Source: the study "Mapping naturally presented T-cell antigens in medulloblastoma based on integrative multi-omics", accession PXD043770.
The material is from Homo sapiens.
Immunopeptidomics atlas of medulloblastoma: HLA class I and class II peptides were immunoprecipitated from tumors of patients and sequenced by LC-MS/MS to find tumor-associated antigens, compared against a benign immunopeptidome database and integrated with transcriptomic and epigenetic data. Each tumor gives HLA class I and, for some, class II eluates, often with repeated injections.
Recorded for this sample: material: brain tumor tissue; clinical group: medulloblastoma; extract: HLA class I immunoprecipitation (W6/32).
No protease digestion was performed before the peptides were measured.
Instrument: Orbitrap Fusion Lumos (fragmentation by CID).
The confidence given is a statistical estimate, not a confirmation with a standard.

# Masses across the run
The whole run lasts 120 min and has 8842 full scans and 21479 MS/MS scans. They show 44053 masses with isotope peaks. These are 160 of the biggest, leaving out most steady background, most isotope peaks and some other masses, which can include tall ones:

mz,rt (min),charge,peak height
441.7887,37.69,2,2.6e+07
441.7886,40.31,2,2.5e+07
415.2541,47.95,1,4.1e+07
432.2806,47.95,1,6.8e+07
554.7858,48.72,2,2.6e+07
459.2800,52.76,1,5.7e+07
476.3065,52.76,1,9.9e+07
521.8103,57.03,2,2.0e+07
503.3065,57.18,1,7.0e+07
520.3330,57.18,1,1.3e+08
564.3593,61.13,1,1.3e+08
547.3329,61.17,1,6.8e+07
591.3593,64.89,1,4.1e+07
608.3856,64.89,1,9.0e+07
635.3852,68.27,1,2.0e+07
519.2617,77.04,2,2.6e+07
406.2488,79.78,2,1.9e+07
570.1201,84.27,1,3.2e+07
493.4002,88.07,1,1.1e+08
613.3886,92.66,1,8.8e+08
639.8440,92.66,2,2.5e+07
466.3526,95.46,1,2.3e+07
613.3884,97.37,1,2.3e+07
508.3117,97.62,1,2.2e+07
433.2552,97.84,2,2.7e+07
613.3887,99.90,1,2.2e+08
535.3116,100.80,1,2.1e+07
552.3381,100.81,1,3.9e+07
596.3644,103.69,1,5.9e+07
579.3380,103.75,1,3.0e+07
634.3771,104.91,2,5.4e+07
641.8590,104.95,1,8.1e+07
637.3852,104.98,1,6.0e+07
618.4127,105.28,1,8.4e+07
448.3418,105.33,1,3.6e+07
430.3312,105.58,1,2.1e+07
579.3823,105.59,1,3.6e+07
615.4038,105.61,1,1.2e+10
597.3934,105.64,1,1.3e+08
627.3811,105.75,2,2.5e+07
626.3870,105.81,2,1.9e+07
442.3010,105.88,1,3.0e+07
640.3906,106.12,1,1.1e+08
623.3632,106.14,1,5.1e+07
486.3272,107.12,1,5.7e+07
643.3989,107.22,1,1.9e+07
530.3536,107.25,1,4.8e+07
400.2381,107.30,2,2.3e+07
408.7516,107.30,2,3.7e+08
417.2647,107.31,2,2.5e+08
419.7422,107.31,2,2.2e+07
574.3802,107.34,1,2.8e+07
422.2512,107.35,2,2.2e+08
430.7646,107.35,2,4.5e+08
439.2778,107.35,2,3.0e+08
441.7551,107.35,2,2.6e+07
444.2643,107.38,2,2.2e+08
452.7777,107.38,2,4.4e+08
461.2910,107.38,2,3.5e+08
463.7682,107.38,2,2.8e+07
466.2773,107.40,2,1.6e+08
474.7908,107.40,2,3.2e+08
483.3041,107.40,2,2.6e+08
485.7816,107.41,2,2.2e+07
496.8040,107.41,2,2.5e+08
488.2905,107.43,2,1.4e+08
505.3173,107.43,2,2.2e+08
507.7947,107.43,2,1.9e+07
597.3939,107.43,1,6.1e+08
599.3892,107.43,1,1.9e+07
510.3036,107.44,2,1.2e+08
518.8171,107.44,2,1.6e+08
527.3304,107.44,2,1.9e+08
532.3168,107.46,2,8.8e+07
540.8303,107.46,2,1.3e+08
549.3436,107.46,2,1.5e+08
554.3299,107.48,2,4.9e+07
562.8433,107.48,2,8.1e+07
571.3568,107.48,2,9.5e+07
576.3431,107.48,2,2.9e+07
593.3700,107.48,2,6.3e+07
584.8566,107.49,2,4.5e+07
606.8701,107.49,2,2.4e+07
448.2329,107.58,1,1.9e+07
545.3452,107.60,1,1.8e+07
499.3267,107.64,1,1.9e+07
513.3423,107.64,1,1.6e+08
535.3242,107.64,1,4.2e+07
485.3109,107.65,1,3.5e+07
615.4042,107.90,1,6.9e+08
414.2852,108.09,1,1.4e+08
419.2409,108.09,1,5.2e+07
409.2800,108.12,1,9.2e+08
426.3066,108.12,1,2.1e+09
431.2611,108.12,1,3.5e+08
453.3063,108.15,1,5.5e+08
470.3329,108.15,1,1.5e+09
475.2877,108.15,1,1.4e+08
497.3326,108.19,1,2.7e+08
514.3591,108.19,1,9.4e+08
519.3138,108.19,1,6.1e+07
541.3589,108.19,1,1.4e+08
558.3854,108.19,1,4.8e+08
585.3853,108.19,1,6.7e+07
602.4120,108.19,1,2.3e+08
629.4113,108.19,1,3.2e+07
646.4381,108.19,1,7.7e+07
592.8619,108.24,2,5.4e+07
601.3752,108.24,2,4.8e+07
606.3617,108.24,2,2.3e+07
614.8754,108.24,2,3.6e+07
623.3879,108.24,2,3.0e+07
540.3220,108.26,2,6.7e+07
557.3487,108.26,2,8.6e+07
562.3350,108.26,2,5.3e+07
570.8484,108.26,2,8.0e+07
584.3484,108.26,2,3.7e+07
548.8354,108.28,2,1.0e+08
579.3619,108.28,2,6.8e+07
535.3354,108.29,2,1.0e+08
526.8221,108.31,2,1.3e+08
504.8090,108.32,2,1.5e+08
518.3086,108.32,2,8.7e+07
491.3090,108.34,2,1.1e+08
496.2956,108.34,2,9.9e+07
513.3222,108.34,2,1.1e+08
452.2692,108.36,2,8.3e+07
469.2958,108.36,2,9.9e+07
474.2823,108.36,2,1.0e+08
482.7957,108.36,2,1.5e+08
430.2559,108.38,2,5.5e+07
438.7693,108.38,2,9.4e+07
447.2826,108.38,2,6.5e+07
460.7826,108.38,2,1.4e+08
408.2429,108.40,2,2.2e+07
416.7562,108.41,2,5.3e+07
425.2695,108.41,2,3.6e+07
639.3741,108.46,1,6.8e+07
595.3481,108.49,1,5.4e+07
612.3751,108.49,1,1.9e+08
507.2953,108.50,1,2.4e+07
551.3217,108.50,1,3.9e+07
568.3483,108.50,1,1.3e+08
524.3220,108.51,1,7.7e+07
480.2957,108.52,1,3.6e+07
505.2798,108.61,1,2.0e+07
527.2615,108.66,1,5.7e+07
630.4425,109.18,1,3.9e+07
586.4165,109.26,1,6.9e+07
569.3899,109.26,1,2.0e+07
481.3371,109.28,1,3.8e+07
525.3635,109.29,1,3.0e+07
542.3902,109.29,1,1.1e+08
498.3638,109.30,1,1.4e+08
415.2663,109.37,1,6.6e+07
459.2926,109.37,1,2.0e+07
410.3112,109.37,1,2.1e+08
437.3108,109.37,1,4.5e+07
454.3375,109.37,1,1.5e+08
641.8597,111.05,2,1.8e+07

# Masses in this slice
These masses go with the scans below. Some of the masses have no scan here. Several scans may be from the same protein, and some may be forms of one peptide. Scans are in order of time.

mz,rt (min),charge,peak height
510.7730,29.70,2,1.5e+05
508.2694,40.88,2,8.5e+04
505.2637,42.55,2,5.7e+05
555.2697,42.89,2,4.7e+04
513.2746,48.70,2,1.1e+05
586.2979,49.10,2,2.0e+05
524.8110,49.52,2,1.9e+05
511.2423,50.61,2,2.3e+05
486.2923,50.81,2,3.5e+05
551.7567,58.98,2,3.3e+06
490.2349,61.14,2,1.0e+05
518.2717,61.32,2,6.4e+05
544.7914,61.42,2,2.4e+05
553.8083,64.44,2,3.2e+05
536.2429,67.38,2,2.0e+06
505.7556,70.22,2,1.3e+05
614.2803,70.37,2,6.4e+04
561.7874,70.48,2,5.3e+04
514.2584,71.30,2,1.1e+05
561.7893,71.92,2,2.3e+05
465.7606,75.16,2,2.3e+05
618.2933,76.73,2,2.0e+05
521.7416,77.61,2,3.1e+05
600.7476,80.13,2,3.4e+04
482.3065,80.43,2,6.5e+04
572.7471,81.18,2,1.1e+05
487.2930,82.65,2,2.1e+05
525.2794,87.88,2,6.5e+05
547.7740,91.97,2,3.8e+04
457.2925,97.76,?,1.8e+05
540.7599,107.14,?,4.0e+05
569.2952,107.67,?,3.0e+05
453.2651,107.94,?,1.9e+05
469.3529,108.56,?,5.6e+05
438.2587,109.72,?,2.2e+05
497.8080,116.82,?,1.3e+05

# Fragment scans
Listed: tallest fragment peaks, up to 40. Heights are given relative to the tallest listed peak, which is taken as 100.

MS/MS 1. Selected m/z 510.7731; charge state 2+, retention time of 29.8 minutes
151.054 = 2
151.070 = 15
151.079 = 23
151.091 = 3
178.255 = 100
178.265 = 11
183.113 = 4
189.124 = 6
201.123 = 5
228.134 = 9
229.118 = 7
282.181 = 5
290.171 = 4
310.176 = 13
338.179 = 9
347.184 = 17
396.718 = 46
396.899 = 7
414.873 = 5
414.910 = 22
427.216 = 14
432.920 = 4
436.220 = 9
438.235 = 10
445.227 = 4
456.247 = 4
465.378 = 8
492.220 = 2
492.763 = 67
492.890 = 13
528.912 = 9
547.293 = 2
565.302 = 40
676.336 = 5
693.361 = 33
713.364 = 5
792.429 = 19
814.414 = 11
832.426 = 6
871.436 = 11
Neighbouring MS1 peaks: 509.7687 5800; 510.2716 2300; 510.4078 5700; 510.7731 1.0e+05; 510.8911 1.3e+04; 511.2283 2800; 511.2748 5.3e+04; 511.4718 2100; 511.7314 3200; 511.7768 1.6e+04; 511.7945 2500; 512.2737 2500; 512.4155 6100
Peak assignments:
y2 +GL 189.124
y3 +T 290.171
y5 +KM(+15.99) 565.302
y6 +Q 693.361
y6 2+ 347.184
y7 +V 792.429
y7 2+ 396.718
b2 +EV 229.118
b4 +VQ 456.247
b7 +KM(+15.99)T 832.426
b8 2+ +G 445.227
y5-H2O 547.293
y6-NH3 676.336
y6-H2O 2+ 338.179
b3-H2O 310.176
b4-H2O 438.235
b6-H2O 713.364
b7-H2O 814.414
b8-H2O 871.436
b8-H2O 2+ 436.220
a2 201.123
VQ internal 228.134
Putative peptide: EVVQKM(+15.99)TGL (0.99)

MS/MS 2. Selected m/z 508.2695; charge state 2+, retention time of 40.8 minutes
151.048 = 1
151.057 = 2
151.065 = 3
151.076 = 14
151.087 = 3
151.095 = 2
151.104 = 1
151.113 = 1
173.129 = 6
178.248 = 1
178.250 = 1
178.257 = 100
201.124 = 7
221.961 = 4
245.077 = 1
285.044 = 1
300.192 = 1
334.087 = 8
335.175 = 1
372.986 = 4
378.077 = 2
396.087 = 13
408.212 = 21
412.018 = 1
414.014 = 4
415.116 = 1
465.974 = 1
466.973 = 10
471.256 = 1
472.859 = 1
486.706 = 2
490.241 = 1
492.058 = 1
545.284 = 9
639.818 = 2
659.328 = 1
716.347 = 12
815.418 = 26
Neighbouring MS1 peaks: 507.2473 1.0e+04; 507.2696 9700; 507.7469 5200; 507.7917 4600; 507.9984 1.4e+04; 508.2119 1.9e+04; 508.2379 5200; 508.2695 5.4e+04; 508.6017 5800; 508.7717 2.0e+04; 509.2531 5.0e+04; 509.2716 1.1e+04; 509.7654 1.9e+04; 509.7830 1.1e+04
Peak assignments: none made
Putative peptide: unassigned

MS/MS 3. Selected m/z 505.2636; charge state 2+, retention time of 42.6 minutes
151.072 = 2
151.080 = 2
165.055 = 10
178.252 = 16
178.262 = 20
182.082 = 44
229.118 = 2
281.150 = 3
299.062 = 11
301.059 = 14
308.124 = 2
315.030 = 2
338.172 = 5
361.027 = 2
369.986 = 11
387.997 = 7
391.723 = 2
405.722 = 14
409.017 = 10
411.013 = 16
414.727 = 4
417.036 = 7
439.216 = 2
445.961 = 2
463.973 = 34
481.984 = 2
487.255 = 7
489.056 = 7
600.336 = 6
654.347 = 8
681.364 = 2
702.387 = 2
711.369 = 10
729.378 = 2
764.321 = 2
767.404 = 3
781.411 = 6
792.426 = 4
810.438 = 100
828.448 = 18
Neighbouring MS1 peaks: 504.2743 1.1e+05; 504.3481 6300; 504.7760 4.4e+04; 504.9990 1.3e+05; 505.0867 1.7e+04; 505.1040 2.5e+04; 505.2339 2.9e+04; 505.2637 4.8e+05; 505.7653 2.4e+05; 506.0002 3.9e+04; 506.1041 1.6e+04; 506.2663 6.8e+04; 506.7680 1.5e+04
Peak assignments:
y1 +Y 182.082
y2 +V 281.150
y3 +G 338.172
y7 781.411
b2 +EV 229.118
b7 729.378
b8 +V 828.448
b8 2+ 414.727
b6-H2O 654.347
b7-H2O 711.369
b8-H2O 810.438
b8-H2O 2+ 405.722
Putative peptide: EVKDSLGVY (0.99)

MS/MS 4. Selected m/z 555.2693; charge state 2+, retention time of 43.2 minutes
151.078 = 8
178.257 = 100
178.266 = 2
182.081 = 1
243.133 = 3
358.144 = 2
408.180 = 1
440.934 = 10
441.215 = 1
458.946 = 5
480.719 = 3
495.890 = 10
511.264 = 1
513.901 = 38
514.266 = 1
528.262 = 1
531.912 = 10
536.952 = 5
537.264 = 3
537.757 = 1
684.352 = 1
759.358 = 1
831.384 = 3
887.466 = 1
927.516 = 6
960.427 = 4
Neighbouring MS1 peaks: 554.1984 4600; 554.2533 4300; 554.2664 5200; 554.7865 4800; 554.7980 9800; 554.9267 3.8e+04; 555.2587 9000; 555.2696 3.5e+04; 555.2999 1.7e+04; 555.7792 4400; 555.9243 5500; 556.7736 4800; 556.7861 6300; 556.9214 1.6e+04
Peak assignments: none made
Putative peptide: none found

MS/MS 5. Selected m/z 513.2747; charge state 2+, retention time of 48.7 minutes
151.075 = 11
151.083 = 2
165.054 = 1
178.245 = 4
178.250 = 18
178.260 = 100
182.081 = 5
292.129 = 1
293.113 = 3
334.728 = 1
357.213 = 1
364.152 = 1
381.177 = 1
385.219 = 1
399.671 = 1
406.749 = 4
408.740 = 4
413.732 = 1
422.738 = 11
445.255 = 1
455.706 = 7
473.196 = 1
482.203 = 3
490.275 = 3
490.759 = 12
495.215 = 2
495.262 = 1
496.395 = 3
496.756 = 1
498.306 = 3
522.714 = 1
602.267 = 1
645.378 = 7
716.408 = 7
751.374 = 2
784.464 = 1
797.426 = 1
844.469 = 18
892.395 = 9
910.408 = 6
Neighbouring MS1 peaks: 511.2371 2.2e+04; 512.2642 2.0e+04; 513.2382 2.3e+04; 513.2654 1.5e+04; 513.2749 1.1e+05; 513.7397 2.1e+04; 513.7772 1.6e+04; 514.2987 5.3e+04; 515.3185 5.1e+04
Peak assignments:
y1 +Y 182.081
y3 +AQ 381.177
y6 +RIF 797.426
b3 +VER 385.219
b4 +I 498.306
b5 +F 645.378
b6 +A 716.408
b7 +Q 844.469
b7 2+ 422.738
y2-H2O 292.129
y2-NH3 293.113
y3-NH3 364.152
b7-H2O 2+ 413.732
Putative peptide: VERIFAQY (0.99)

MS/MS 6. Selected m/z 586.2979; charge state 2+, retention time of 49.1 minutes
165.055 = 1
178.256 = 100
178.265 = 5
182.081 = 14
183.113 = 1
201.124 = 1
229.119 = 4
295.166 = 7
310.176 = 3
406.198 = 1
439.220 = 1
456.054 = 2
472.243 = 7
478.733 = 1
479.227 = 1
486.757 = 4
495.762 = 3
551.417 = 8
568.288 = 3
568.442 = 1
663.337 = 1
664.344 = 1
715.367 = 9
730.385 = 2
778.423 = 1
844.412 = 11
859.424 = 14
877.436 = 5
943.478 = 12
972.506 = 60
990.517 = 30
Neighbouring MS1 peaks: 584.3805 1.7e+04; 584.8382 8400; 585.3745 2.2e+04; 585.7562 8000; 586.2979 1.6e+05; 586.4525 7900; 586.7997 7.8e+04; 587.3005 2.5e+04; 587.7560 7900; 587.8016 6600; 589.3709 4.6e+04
Peak assignments:
y1 +Y 182.081
y2 +I 295.166
y5 +KYE 715.367
y6 +E 844.412
y7 +V 943.478
y7 2+ 472.243
b2 +EV 229.119
b7 877.436
b7 2+ 439.220
b8 +I 990.517
b8 2+ 495.762
y3-H2O 406.198
b3-H2O 310.176
b6-H2O 730.385
b7-H2O 859.424
b8-H2O 972.506
b8-H2O 2+ 486.757
a2 201.124
Putative peptide: EVVEKYEIY (0.99)

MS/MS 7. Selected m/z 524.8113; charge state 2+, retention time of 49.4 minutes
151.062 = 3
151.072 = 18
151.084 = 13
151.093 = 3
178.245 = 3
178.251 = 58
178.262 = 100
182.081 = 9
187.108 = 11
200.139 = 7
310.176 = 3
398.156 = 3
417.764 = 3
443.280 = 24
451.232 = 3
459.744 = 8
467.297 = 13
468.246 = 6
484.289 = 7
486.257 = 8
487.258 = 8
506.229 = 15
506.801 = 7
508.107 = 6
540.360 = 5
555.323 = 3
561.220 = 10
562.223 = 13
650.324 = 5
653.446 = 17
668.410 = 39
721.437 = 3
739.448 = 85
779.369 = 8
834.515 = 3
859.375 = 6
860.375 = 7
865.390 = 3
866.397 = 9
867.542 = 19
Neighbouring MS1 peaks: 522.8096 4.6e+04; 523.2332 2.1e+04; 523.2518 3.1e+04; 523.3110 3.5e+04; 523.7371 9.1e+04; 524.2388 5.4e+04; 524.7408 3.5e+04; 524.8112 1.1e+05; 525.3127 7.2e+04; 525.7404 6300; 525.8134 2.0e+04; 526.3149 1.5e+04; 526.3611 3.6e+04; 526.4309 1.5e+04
Peak assignments:
y1 +Y 182.081
y2 +K 310.176
y6 721.437
y7 +I 834.515
y7 2+ 417.764
y8 2+ +V 467.297
b4 484.289
b5 +A 555.323
b6 +L 668.410
b7 +A 739.448
b8 +K 867.542
a2 187.108
Putative peptide: DVIRALAKY (0.99)

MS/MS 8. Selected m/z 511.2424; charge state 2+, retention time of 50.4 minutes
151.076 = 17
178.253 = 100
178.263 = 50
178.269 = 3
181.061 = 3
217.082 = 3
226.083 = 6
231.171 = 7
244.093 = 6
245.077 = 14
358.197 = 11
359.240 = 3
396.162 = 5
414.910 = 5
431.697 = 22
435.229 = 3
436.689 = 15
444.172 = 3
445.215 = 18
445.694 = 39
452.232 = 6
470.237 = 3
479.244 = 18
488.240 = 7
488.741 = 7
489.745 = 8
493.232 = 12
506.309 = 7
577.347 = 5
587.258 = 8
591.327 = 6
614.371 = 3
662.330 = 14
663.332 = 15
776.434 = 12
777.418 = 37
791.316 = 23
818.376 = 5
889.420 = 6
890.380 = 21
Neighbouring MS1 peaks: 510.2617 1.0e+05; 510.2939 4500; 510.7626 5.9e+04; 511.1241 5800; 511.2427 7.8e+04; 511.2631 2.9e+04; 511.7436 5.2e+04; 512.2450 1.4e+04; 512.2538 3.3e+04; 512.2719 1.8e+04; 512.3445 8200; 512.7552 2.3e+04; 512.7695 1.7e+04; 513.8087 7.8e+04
Peak assignments:
y2 +VL 231.171
y4 +GM(+15.99) 435.229
y5 +R 591.327
y6 +W 777.418
b2 +DE 245.077
b4 +WR 587.258
b6 +GM(+15.99) 791.316
b6 2+ 396.162
b7 +V 890.380
b7 2+ 445.694
y7-NH3 889.420
y7-NH3 2+ 445.215
b7-H2O 2+ 436.689
a2 217.082
precursor-CH4SO 2+ 479.244
Putative peptide: DEWRGM(+15.99)VL (0.99)

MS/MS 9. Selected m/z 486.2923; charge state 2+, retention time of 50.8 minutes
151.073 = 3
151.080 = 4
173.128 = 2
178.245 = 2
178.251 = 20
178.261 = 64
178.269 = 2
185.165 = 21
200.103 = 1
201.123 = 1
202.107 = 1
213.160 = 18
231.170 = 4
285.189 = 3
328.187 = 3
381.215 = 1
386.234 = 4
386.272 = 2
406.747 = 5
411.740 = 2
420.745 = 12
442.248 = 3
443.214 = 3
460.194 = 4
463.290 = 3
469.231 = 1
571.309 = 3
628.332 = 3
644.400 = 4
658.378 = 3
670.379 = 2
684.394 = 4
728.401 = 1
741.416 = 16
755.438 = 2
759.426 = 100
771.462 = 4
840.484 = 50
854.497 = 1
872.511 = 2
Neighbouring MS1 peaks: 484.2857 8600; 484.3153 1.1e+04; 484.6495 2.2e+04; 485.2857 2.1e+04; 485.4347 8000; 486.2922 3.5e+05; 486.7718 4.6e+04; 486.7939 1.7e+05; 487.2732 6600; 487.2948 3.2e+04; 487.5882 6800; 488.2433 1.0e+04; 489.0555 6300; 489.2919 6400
Peak assignments:
y2 +VL 231.170
y6 644.400
y7 +D 759.426
y8 +I 872.511
b2 +VI 213.160
b3 +D 328.187
b4 +D 443.214
b5 +K 571.309
b6 +V 670.379
b7 +A 741.416
b8 +V 840.484
b8 2+ 420.745
y8-H2O 854.497
b8-H2O 2+ 411.740
a2 185.165
Putative peptide: VIDDKVAVL (0.99)

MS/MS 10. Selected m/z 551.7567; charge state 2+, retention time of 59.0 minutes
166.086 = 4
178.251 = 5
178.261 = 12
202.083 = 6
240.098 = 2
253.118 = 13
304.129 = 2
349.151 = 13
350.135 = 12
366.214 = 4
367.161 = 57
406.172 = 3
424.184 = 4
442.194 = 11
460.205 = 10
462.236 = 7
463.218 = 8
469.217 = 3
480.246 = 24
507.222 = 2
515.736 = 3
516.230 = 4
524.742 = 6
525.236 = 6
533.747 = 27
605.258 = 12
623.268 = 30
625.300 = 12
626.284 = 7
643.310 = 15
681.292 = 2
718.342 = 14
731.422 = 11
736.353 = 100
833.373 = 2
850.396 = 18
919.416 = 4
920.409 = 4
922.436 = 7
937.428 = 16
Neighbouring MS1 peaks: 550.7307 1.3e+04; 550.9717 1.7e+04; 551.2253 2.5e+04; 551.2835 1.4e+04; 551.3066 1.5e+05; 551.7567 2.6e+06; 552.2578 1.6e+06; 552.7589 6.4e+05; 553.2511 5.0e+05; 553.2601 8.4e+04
Peak assignments:
y1 +F 166.086
y2 +S 253.118
y3 +N 367.161
y4 +L 480.246
y5 +Y 643.310
b4 460.205
b5 +Y 623.268
b6 +L 736.353
b7 +N 850.396
b8 +S 937.428
y3-H2O 349.151
y3-NH3 350.135
y4-H2O 462.236
y4-NH3 463.218
y5-H2O 625.300
y5-NH3 626.284
b4-H2O 442.194
b5-H2O 605.258
b6-H2O 718.342
b7-NH3 833.373
b8-H2O 919.416
b8-NH3 920.409
NS internal 202.083
Putative peptide: ETTQYLNSF (0.99)

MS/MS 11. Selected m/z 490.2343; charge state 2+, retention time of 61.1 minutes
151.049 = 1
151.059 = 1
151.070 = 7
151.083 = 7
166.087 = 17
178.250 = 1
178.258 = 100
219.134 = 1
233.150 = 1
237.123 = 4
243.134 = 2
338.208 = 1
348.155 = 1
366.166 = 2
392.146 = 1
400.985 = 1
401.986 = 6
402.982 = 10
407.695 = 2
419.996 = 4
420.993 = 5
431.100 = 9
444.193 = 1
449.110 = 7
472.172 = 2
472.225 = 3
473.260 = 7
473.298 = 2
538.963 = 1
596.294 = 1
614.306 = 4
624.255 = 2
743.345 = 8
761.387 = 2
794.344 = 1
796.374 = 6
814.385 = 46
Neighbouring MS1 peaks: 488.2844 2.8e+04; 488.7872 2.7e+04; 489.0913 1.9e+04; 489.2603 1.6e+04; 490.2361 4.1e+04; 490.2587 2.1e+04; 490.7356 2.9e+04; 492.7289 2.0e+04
Peak assignments:
y1 +F 166.087
y2 +A 237.123
y3 +E 366.166
y5 +EE 624.255
b2 +EI 243.134
b5 +IEE 614.306
b6 +E 743.345
b7 +A 814.385
y3-H2O 348.155
b3-H2O 338.208
b5-H2O 596.294
b7-H2O 796.374
Putative peptide: EIIEEEAF (0.99)

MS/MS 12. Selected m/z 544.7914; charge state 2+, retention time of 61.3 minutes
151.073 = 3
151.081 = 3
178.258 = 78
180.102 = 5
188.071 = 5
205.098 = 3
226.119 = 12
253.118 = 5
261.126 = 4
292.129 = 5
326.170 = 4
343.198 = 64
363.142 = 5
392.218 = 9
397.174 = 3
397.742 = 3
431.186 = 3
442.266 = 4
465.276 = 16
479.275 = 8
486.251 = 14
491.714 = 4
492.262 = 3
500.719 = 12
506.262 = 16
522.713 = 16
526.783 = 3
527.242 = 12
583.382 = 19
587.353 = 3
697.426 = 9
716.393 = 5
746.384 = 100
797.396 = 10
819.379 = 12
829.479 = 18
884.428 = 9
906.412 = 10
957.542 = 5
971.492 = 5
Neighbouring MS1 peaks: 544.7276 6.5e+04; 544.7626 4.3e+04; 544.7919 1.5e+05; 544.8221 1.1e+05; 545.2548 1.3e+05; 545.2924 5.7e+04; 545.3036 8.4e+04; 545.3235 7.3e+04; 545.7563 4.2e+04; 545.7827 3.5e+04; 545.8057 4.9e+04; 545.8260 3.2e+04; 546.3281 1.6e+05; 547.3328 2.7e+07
Peak assignments:
y3 +PQV 343.198
y4 +V 442.266
y7 +FDD 819.379
b6 746.384
b8 +PQ 971.492
b8 2+ 486.251
y3-NH3 326.170
Putative peptide: RLFDDVPQV (0.85)

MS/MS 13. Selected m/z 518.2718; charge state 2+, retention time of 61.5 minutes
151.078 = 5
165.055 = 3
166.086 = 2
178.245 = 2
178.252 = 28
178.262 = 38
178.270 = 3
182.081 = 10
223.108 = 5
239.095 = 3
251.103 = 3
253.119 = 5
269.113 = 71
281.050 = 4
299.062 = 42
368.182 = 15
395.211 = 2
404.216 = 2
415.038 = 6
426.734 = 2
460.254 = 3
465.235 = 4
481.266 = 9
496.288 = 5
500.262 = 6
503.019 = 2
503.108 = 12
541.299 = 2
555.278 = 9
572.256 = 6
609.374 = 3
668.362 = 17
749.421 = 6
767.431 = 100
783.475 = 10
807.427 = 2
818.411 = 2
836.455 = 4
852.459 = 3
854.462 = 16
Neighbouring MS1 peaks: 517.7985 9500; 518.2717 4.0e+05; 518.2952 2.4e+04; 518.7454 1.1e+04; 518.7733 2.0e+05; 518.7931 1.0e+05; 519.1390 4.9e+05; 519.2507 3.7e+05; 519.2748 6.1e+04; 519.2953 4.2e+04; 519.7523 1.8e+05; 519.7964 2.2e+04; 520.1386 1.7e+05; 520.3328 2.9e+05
Peak assignments:
y1 +Y 182.081
y2 +S 269.113
y3 +V 368.182
y4 +L 481.266
y7 +PTQ 807.427
b5 555.278
b6 +L 668.362
b7 +V 767.431
b8 +S 854.462
y2-H2O 251.103
b7-H2O 749.421
b8-H2O 836.455
Putative peptide: EVPTQLVSY (0.90); alternatively PTLDQIVSY (0.05)

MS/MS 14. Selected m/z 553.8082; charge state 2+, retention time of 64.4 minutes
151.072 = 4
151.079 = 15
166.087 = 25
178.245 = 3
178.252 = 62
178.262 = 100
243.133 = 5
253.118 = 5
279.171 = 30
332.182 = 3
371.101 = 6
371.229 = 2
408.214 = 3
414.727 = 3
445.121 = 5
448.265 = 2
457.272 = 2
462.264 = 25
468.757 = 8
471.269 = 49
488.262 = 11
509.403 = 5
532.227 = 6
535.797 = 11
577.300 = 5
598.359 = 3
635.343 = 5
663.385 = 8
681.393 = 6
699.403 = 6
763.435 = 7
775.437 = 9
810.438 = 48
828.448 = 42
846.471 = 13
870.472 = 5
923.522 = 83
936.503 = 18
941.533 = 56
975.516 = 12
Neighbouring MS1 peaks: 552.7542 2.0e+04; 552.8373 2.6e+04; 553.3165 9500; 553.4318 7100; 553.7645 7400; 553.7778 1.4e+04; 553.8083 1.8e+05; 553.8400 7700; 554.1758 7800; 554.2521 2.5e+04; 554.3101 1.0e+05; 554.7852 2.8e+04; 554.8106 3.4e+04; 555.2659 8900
Peak assignments:
y1 +F 166.087
y2 +I 279.171
y3 +E 408.214
y5 +NL 635.343
y6 +K 763.435
b6 699.403
b7 +E 828.448
b7 2+ 414.727
b8 +I 941.533
b8 2+ 471.269
b6-H2O 681.393
b7-H2O 810.438
b8-H2O 923.522
b8-H2O 2+ 462.264
LE internal 243.133
Putative peptide: ETIKNLEIF (0.98)

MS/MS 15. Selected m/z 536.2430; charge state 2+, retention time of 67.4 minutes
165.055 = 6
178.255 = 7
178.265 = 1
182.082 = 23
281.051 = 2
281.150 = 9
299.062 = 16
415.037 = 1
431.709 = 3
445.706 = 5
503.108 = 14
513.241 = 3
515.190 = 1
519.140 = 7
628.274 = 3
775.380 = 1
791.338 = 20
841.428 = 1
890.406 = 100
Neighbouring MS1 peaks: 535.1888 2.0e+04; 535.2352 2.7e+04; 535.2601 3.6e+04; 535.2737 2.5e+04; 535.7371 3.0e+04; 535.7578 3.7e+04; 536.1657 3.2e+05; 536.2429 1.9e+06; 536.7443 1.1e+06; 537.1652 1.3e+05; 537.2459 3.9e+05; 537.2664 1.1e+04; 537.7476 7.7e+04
Peak assignments:
y1 +Y 182.082
y2 +V 281.150
y6 841.428
b4 515.190
b5 +I 628.274
b6 +Y 791.338
b7 +V 890.406
b7 2+ 445.706
Putative peptide: DDFHIYVY (0.99)

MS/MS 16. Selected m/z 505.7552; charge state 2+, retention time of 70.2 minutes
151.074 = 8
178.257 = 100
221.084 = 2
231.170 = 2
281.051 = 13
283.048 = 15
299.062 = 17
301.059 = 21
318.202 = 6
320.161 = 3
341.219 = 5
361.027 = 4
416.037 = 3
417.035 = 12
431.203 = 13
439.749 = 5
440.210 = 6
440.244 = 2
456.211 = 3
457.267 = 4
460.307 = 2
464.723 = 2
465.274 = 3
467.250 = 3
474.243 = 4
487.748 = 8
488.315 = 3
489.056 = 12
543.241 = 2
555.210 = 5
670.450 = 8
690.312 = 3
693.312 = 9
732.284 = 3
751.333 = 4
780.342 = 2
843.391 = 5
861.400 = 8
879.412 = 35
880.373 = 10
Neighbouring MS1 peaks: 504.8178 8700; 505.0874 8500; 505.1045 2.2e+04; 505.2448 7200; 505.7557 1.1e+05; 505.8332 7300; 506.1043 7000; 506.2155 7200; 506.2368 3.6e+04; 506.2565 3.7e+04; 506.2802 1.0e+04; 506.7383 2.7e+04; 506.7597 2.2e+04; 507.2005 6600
Peak assignments:
y2 +VI 231.170
y3 +S 318.202
y4 +F 465.274
b6 693.312
b7 +S 780.342
b8 +V 879.412
b8-H2O 861.400
Putative peptide: EVTDTFSVI (0.85)

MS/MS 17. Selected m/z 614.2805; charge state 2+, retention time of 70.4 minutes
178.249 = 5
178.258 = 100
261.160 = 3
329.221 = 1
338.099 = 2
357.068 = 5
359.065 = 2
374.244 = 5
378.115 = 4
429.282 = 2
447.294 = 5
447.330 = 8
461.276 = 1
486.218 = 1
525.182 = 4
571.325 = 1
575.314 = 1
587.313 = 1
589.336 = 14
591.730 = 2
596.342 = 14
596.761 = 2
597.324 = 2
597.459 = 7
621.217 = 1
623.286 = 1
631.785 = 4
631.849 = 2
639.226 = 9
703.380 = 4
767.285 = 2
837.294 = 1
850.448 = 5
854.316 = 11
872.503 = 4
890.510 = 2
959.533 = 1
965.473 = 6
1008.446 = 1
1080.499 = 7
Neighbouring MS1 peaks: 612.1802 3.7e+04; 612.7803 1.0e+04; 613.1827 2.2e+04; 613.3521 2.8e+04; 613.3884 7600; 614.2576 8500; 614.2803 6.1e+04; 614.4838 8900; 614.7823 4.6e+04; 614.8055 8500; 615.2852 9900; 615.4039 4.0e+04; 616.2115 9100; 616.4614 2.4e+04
Peak assignments:
y3 +DDE 378.115
y4 +F 525.182
y5 +N 639.226
y6 +Q 767.285
y7 +S 854.316
b2 +FL 261.160
b3 +L 374.244
b4 +S 461.276
b5 +Q 589.336
b6 +N 703.380
b7 +F 850.448
b8 +D 965.473
b9 +D 1080.499
y5-H2O 621.217
y7-NH3 837.294
b5-H2O 571.325
Putative peptide: FLLSQNFDDE (0.99)

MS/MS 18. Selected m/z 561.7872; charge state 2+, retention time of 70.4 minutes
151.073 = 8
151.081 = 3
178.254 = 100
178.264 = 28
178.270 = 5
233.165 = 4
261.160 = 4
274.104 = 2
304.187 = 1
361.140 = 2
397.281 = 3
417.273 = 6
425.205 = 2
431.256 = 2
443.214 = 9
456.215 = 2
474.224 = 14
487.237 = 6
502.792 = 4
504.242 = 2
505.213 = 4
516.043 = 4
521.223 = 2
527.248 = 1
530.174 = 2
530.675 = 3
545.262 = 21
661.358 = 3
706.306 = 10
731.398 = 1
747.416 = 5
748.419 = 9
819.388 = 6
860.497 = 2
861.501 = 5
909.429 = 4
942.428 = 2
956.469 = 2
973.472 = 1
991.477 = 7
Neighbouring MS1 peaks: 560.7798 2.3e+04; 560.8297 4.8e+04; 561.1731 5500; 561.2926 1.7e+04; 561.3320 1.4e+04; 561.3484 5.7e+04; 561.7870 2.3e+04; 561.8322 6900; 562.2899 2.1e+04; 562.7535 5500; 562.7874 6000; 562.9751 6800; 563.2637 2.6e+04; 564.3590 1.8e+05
Peak assignments:
y3 +TAL 304.187
y4 +I 417.273
y7 +EGQ 731.398
b4 521.223
b6 +GQ 706.306
b7 +I 819.388
b9 +TA 991.477
b9-H2O 973.472
Putative peptide: DIYEGQITAL (0.45); alternatively DIYEGQITAI (0.45)

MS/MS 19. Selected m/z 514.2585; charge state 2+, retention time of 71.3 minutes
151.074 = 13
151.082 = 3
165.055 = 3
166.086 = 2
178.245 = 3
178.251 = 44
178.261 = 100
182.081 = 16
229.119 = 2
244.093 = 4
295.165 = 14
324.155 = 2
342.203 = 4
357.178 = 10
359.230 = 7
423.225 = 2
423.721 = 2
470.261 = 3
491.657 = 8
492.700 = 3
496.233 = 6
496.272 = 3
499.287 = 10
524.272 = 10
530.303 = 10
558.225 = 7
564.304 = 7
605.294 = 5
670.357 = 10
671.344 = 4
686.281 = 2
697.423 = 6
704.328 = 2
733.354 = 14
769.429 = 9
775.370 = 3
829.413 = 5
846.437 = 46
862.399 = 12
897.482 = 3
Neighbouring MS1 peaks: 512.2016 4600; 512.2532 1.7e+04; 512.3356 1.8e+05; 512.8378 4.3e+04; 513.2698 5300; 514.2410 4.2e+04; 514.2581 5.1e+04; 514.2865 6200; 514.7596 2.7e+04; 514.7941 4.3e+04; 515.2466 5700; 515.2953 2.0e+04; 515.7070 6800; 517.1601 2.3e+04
Peak assignments:
y1 +Y 182.081
y2 +L 295.165
y3 +Q 423.225
y4 +T 524.272
y5 +F 671.344
b2 +NE 244.093
b3 +I 357.178
b5 +FT 605.294
b6 +Q 733.354
b7 +L 846.437
b7-NH3 829.413
Putative peptide: NEIFTQLY (0.99)
Probably co-isolated: DIIQSM(+15.99)ASF (2+, m/z 514.24): y1 166.086, b2 229.119, y3 324.155, b3 342.203, b4 470.261, y5 558.225, y6 686.281, b6 704.328, b7 775.370, b8 862.399

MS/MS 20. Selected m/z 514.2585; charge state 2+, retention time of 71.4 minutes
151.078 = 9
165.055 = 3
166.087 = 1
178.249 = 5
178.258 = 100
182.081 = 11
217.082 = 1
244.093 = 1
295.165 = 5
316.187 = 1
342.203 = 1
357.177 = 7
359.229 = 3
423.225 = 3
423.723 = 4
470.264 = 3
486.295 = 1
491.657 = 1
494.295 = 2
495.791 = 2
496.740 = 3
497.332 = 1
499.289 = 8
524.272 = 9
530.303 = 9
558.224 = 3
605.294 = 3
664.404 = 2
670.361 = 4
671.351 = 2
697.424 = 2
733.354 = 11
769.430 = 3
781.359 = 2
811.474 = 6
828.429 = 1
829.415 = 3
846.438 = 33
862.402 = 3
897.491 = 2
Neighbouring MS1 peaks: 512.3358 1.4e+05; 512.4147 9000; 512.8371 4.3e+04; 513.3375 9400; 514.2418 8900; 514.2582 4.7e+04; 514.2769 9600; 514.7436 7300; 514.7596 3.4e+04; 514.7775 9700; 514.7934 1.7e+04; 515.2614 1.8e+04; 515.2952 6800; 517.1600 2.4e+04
Same precursor as scan 19 and at about the same time. Shared peaks include scan 19's b3, b5, b6, b7, y1, y2, y3 and y4.
Peak assignments:
y1 +Y 182.081
y2 +L 295.165
y3 +Q 423.225
y4 +T 524.272
b2 +NE 244.093
b3 +I 357.177
b5 +FT 605.294
b6 +Q 733.354
b7 +L 846.438
b7-H2O 828.429
b7-NH3 829.415
Putative peptide: NEIFTQLY (0.99)
Probably co-isolated: DIIQSM(+15.99)ASF (2+, m/z 514.24): y1 166.087, b3 342.203, b4 470.264, y5 558.224, b8 862.402

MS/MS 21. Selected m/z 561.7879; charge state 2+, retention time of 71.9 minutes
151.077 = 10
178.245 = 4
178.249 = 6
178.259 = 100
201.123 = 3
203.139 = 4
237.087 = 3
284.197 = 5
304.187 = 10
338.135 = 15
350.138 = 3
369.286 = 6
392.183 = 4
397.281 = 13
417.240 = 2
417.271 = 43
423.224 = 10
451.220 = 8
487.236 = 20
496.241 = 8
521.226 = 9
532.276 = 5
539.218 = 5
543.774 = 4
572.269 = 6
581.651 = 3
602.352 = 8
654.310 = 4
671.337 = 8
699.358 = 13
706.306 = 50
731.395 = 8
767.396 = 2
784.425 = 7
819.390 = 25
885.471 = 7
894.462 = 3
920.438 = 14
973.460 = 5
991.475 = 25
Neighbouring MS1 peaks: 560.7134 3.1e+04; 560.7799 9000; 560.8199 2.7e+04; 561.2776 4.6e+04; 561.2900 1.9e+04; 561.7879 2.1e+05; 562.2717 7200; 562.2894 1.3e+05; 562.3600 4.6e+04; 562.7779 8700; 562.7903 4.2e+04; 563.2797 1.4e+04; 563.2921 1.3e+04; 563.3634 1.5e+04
Peak assignments:
y2 +AL 203.139
y3 +T 304.187
y4 +I 417.271
y6 +GQ 602.352
y7 +E 731.395
y8 +Y 894.462
b3 +DIY 392.183
b4 +E 521.226
b6 +GQ 706.306
b7 +I 819.390
b8 +T 920.438
b9 +A 991.475
b9-H2O 973.460
a2 201.123
YEG internal 350.138
Putative peptide: DIYEGQITAL (0.50); alternatively DIYEGQITAI (0.50)

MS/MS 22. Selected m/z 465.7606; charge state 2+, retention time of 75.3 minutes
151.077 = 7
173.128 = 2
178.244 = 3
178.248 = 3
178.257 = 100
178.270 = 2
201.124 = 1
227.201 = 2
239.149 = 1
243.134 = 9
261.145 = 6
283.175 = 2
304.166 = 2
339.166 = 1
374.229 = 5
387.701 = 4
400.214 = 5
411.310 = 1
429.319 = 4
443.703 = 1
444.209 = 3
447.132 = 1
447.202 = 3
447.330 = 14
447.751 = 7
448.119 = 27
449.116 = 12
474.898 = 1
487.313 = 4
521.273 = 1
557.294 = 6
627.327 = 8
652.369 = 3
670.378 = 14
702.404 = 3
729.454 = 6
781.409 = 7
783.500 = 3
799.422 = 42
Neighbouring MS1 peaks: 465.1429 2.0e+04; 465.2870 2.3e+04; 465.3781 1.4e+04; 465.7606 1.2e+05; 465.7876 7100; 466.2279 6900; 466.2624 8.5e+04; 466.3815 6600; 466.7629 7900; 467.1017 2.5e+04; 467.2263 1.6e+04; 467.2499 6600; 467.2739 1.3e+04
Peak assignments:
y2 +EL 261.145
y3 +L 374.229
y4 +I 487.313
b2 +LS 201.124
b4 +DQ 444.209
b5 +I 557.294
b6 +L 670.378
b7 +E 799.422
y2-H2O 243.134
b6-H2O 652.369
b7-H2O 781.409
a2 173.128
Putative peptide: LSDQILEL (0.45); alternatively EVAGSLLEL (0.25); alternatively DEKALIEI (0.15)

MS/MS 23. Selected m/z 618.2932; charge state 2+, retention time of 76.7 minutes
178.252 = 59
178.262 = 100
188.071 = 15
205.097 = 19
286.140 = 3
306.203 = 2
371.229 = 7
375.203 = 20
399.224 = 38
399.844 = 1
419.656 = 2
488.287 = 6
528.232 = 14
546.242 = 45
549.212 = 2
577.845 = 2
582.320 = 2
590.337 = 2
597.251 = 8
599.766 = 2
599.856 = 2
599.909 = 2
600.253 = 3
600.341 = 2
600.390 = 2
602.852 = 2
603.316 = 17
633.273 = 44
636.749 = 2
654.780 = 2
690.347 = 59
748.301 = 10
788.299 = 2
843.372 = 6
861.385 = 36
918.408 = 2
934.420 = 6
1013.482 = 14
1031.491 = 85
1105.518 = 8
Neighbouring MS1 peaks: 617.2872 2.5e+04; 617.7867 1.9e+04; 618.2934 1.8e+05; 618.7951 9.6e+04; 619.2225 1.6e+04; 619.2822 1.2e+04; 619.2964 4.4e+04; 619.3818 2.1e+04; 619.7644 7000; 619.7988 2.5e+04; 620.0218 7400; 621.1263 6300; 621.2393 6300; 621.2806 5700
Peak assignments:
y1 +W 205.097
y3 +GI 375.203
y4 +I 488.287
y5 +D 603.316
y6 +S 690.347
y8 +DE 934.420
b5 546.242
b6 +S 633.273
b7 +D 748.301
b8 +I 861.385
b9 +G 918.408
b10 +I 1031.491
b5-H2O 528.232
b8-H2O 843.372
b10-H2O 1013.482
DIG internal 286.140
DIGI internal 399.224
Putative peptide: STIDESDIGIW (0.99)

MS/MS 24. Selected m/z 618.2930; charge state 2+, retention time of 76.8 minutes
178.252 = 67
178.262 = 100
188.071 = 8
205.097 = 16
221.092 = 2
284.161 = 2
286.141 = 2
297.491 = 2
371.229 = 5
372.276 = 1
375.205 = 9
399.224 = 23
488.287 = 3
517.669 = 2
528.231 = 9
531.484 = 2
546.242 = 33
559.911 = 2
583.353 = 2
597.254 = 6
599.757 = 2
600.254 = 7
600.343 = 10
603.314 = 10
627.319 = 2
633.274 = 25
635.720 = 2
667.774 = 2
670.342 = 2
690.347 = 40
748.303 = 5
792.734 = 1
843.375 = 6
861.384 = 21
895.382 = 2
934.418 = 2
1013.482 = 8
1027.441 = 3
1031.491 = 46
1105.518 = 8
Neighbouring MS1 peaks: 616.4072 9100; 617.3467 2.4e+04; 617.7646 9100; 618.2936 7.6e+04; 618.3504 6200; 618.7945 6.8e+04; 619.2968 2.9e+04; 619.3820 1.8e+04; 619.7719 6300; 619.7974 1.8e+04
Same precursor as scan 23 and at about the same time. The peaks in common include scan 23's b8, b10, y1, y3, y4, y5, y6 and y8.
Peak assignments:
y1 +W 205.097
y3 +GI 375.205
y4 +I 488.287
y5 +D 603.314
y6 +S 690.347
y8 +DE 934.418
b5 546.242
b6 +S 633.274
b7 +D 748.303
b8 +I 861.384
b10 +GI 1031.491
b3-H2O 284.161
b5-H2O 528.231
b8-H2O 843.375
b10-H2O 1013.482
DIG internal 286.141
DIGI internal 399.224
Putative peptide: STIDESDIGIW (0.99)

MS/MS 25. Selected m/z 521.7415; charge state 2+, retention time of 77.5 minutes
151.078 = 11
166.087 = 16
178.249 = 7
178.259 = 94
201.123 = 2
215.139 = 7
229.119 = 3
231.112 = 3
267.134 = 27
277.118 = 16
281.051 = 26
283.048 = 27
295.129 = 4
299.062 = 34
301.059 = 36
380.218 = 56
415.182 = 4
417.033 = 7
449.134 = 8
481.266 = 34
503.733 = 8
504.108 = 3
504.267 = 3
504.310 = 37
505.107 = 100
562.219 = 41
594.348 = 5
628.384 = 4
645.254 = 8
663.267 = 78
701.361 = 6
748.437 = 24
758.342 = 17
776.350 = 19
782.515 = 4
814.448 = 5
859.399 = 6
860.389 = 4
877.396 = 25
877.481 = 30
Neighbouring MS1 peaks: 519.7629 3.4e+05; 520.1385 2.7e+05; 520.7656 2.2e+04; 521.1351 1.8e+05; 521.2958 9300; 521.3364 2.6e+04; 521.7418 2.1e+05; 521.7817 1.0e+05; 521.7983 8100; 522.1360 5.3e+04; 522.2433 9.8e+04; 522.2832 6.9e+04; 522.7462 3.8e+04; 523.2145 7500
Peak assignments:
y1 +F 166.087
y2 +T 267.134
y3 +I 380.218
y4 +T 481.266
y5 +L 594.348
b4 449.134
b5 +L 562.219
b6 +T 663.267
b7 +I 776.350
b8 +T 877.396
b6-H2O 645.254
b7-H2O 758.342
LT internal 215.139
Putative peptide: DDAM(+15.99)LTITF (0.99)
Probably co-isolated: DLIGHIVEF (2+, m/z 521.78): b2 229.119, y2 295.129, y6 701.361, b7 748.437, y7 814.448, b8 877.481

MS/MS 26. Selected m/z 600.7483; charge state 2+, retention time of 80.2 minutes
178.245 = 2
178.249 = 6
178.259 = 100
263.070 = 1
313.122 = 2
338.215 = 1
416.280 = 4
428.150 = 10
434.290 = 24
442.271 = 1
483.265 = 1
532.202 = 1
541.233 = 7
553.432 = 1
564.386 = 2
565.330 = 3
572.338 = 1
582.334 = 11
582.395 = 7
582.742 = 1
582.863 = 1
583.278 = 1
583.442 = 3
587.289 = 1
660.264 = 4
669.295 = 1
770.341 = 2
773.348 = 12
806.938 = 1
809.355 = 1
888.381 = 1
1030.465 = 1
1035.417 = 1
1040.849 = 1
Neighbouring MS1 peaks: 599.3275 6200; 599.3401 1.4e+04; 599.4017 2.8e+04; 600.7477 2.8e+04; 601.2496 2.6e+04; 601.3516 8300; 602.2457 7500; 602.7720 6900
Peak assignments:
y2 +M(+15.99)F 313.122
y3 +D 428.150
y4 +L 541.233
y5 +Q 669.295
y6 +T 770.341
b4 532.202
b5 +Q 660.264
b6 +L 773.348
b7 +D 888.381
b8 +M(+15.99) 1035.417
Putative peptide: DEWTQLDM(+15.99)F (0.99)

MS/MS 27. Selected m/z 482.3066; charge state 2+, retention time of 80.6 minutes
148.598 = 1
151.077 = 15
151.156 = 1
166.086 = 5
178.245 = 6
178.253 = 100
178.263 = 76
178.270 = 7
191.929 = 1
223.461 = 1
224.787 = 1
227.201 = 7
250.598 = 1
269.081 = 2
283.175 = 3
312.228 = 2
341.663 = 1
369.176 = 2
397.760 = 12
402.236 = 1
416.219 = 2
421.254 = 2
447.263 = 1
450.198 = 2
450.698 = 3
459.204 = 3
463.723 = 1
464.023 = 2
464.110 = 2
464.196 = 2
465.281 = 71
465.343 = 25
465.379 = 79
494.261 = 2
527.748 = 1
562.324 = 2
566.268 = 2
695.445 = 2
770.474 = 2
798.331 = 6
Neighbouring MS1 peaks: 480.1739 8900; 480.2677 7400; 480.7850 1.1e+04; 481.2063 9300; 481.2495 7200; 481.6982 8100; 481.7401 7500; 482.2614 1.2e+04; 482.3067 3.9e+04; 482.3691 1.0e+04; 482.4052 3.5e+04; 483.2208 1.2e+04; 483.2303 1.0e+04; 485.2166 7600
Peak assignments: none made
Putative peptide: none found

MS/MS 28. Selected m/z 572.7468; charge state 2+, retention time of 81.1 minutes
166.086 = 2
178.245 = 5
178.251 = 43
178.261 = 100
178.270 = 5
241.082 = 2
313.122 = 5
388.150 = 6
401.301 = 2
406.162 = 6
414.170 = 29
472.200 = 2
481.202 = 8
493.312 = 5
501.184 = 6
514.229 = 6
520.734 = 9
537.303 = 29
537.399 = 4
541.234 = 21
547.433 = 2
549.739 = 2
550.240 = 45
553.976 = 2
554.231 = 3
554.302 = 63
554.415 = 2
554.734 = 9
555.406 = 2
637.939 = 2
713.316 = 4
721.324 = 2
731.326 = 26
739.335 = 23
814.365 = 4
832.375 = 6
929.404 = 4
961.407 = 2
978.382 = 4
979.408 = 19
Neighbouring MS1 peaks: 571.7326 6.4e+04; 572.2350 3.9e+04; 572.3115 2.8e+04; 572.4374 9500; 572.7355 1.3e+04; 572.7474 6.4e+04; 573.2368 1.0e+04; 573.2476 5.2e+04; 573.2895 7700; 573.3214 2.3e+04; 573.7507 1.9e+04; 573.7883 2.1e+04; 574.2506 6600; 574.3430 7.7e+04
Peak assignments:
y1 +F 166.086
y2 +M(+15.99) 313.122
y3 +T 414.170
y6 +PDL 739.335
b3 +EEF 406.162
b6 +PDL 731.326
b7 +T 832.375
b8 +M(+15.99) 979.408
y6-H2O 721.324
b2-H2O 241.082
b3-H2O 388.150
b6-H2O 713.316
b7-H2O 814.365
b8-H2O 961.407
Putative peptide: EEFPDLTM(+15.99)F (0.99)

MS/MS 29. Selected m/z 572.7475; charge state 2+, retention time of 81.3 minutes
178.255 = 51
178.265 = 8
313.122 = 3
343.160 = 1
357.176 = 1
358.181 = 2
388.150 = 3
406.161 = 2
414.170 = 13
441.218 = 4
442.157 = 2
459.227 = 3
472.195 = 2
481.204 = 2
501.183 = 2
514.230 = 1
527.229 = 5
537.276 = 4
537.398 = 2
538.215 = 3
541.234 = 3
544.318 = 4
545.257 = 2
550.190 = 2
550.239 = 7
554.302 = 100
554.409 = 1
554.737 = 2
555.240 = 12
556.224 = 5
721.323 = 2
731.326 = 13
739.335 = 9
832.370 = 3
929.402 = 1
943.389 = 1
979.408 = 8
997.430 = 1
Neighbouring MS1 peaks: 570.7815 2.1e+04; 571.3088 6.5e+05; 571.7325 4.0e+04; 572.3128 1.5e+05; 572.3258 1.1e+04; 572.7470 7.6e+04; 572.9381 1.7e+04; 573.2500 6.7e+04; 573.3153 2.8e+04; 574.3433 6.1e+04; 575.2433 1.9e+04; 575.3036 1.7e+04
Same precursor as scan 28 and at about the same time. Shared peaks include scan 28's b3, b6, b7, b8, y2, y3 and y6.
Peak assignments:
y2 +M(+15.99)F 313.122
y3 +T 414.170
y6 +PDL 739.335
b3 +EEF 406.161
b6 +PDL 731.326
b7 +T 832.370
b8 +M(+15.99) 979.408
y6-H2O 721.323
y8-H2O 997.430
b3-H2O 388.150
Putative peptide: EEFPDLTM(+15.99)F (0.99)

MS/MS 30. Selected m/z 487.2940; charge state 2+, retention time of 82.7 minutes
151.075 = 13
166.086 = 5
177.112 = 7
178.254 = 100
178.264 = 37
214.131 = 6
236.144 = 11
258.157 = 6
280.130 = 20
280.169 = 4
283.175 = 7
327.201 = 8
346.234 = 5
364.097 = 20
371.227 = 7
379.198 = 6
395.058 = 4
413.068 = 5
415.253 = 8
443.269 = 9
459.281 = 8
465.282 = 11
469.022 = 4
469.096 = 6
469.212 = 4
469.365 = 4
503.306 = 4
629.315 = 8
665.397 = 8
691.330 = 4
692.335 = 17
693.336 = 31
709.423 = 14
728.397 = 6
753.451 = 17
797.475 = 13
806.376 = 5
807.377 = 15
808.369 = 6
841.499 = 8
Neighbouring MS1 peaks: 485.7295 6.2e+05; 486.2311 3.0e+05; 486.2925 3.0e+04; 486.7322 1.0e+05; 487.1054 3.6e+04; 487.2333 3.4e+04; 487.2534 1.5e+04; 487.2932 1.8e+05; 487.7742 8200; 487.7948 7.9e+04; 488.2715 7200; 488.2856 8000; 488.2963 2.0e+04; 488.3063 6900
Peak assignments: none made
Putative peptide: no confident match

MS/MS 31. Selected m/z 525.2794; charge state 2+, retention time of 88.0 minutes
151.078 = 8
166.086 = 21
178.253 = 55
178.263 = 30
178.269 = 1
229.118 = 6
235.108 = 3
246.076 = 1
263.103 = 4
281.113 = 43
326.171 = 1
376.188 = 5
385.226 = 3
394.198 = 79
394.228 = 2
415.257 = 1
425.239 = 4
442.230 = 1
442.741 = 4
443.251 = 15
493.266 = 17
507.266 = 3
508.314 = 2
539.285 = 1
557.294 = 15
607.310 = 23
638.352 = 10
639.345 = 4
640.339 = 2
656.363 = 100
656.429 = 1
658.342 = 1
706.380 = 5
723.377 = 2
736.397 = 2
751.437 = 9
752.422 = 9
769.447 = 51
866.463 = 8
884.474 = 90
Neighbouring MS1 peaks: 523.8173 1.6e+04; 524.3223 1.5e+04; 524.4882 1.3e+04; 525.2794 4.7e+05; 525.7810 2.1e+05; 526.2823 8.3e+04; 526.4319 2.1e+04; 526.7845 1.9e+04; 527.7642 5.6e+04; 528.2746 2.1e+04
Peak assignments:
y1 +F 166.086
y2 +D 281.113
y3 +L 394.198
y4 +V 493.266
y5 +N 607.310
y6 +V 706.380
b4 443.251
b5 +N 557.294
b6 +V 656.363
b7 +L 769.447
b8 +D 884.474
y2-H2O 263.103
y3-H2O 376.188
b3-H2O 326.171
b4-H2O 425.239
b5-H2O 539.285
b6-H2O 638.352
b7-H2O 751.437
b7-NH3 752.422
b8-H2O 866.463
a4 415.257
LD internal 229.118
NVLD internal 442.230
Putative peptide: ETIVNVLDF (0.99)

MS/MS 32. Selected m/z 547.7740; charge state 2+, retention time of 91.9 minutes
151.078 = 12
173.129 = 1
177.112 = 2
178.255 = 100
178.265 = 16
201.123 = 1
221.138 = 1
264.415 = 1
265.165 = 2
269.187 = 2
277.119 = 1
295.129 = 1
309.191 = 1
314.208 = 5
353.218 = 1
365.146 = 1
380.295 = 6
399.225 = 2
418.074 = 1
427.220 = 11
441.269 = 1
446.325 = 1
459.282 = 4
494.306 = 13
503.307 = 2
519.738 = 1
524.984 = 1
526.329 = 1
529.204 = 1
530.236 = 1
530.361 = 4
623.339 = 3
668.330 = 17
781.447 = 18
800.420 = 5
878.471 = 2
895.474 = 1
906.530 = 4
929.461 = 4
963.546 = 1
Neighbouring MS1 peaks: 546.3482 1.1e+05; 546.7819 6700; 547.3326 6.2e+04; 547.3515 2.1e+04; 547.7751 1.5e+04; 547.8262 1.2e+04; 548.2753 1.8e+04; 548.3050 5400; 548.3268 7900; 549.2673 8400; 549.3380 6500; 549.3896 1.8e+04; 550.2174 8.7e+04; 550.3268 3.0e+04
Peak assignments:
y2 +EF 295.129
y5 +PYL 668.330
y7 +PL 878.471
b4 427.220
b7 +PYL 800.420
b8 +E 929.461
y2-H2O 277.119
a4 399.225
Putative peptide: DTPLPYLEF (0.80)
Probably co-isolated: SLLPPDALVGL (2+, m/z 547.83): b2 201.123, b3 314.208, b6 623.339, y8 781.447, b9 906.530, b10 963.546

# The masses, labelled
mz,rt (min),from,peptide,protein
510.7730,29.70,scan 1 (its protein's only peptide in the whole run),EVVQKM(+15.99)TGL,CTSK (rests on one peptide)
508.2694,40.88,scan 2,unknown,-
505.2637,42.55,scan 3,EVKDSLGVY,TCAF1
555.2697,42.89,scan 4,unknown,-
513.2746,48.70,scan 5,VERIFAQY,PDS5B
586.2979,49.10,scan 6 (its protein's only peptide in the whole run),EVVEKYEIY,NUF2 (rests on one peptide)
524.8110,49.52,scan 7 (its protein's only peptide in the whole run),DVIRALAKY,ANKRD45 (rests on one peptide)
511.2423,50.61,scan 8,DEWRGM(+15.99)VL,SPIN1 (or a close relative)
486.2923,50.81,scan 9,VIDDKVAVL,SHANK3
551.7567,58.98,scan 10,ETTQYLNSF,COL6A2
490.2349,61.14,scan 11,EIIEEEAF,EIF4G2
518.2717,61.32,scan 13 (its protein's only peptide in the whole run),EVPTQLVSY,CPNE1 (rests on one peptide)
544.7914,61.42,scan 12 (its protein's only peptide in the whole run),RLFDDVPQV,DNAAF5 (rests on one peptide)
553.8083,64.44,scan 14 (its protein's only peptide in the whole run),ETIKNLEIF,USP9Y (rests on one peptide)
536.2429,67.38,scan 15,DDFHIYVY,SPIN1 (or a close relative)
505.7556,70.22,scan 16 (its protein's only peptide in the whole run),EVTDTFSVI,VWA5A (rests on one peptide)
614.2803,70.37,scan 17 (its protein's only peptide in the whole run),FLLSQNFDDE,RAD23A (rests on one peptide)
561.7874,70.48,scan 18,DIYEGQITAL (I or L uncertain),ABCA9 (or a close relative)
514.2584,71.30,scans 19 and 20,NEIFTQLY,PDS5B
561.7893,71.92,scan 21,DIYEGQITAL (I or L uncertain),ABCA9 (or a close relative)
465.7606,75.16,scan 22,LSDQILEL (only a guess),-
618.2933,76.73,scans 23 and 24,STIDESDIGIW,ABCA9
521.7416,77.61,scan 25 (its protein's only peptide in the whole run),DDAM(+15.99)LTITF,LDB1 (rests on one peptide)
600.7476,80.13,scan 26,DEWTQLDM(+15.99)F,AASDHPPT
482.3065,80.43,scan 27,unknown,-
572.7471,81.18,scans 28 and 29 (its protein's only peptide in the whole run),EEFPDLTM(+15.99)F,ARNT (rests on one peptide)
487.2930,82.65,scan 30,unknown,-
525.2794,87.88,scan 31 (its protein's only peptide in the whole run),ETIVNVLDF,DIP2B (or a close relative) (rests on one peptide)
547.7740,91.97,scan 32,DTPLPYLEF (uncertain),"SHANK3, if the peptide is right"
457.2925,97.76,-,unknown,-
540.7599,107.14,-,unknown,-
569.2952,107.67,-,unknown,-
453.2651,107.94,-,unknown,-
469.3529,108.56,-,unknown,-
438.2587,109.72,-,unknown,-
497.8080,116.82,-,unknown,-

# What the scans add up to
- Scans 5, 19 and 20: 2 peptides of Sister chromatid cohesion protein PDS5 homolog B (PDS5B, Q9NTI5). These scans cover residues 151-158 and 455-462 of its 1447 residues.
- Scans 8 and 15: 2 peptides of Spindlin-1 (SPIN1, Q9Y657). These scans cover residues 149-156 and 249-256 of its 262 residues. Each could also come from a close relative.
- Scans 18, 21, 23 and 24: 2 peptides of ATP-binding cassette sub-family A member 9 (ABCA9, Q8IUA7). These scans cover residues 506-515 and 795-805 of its 1624 residues. 1 of the peptides could also come from a close relative.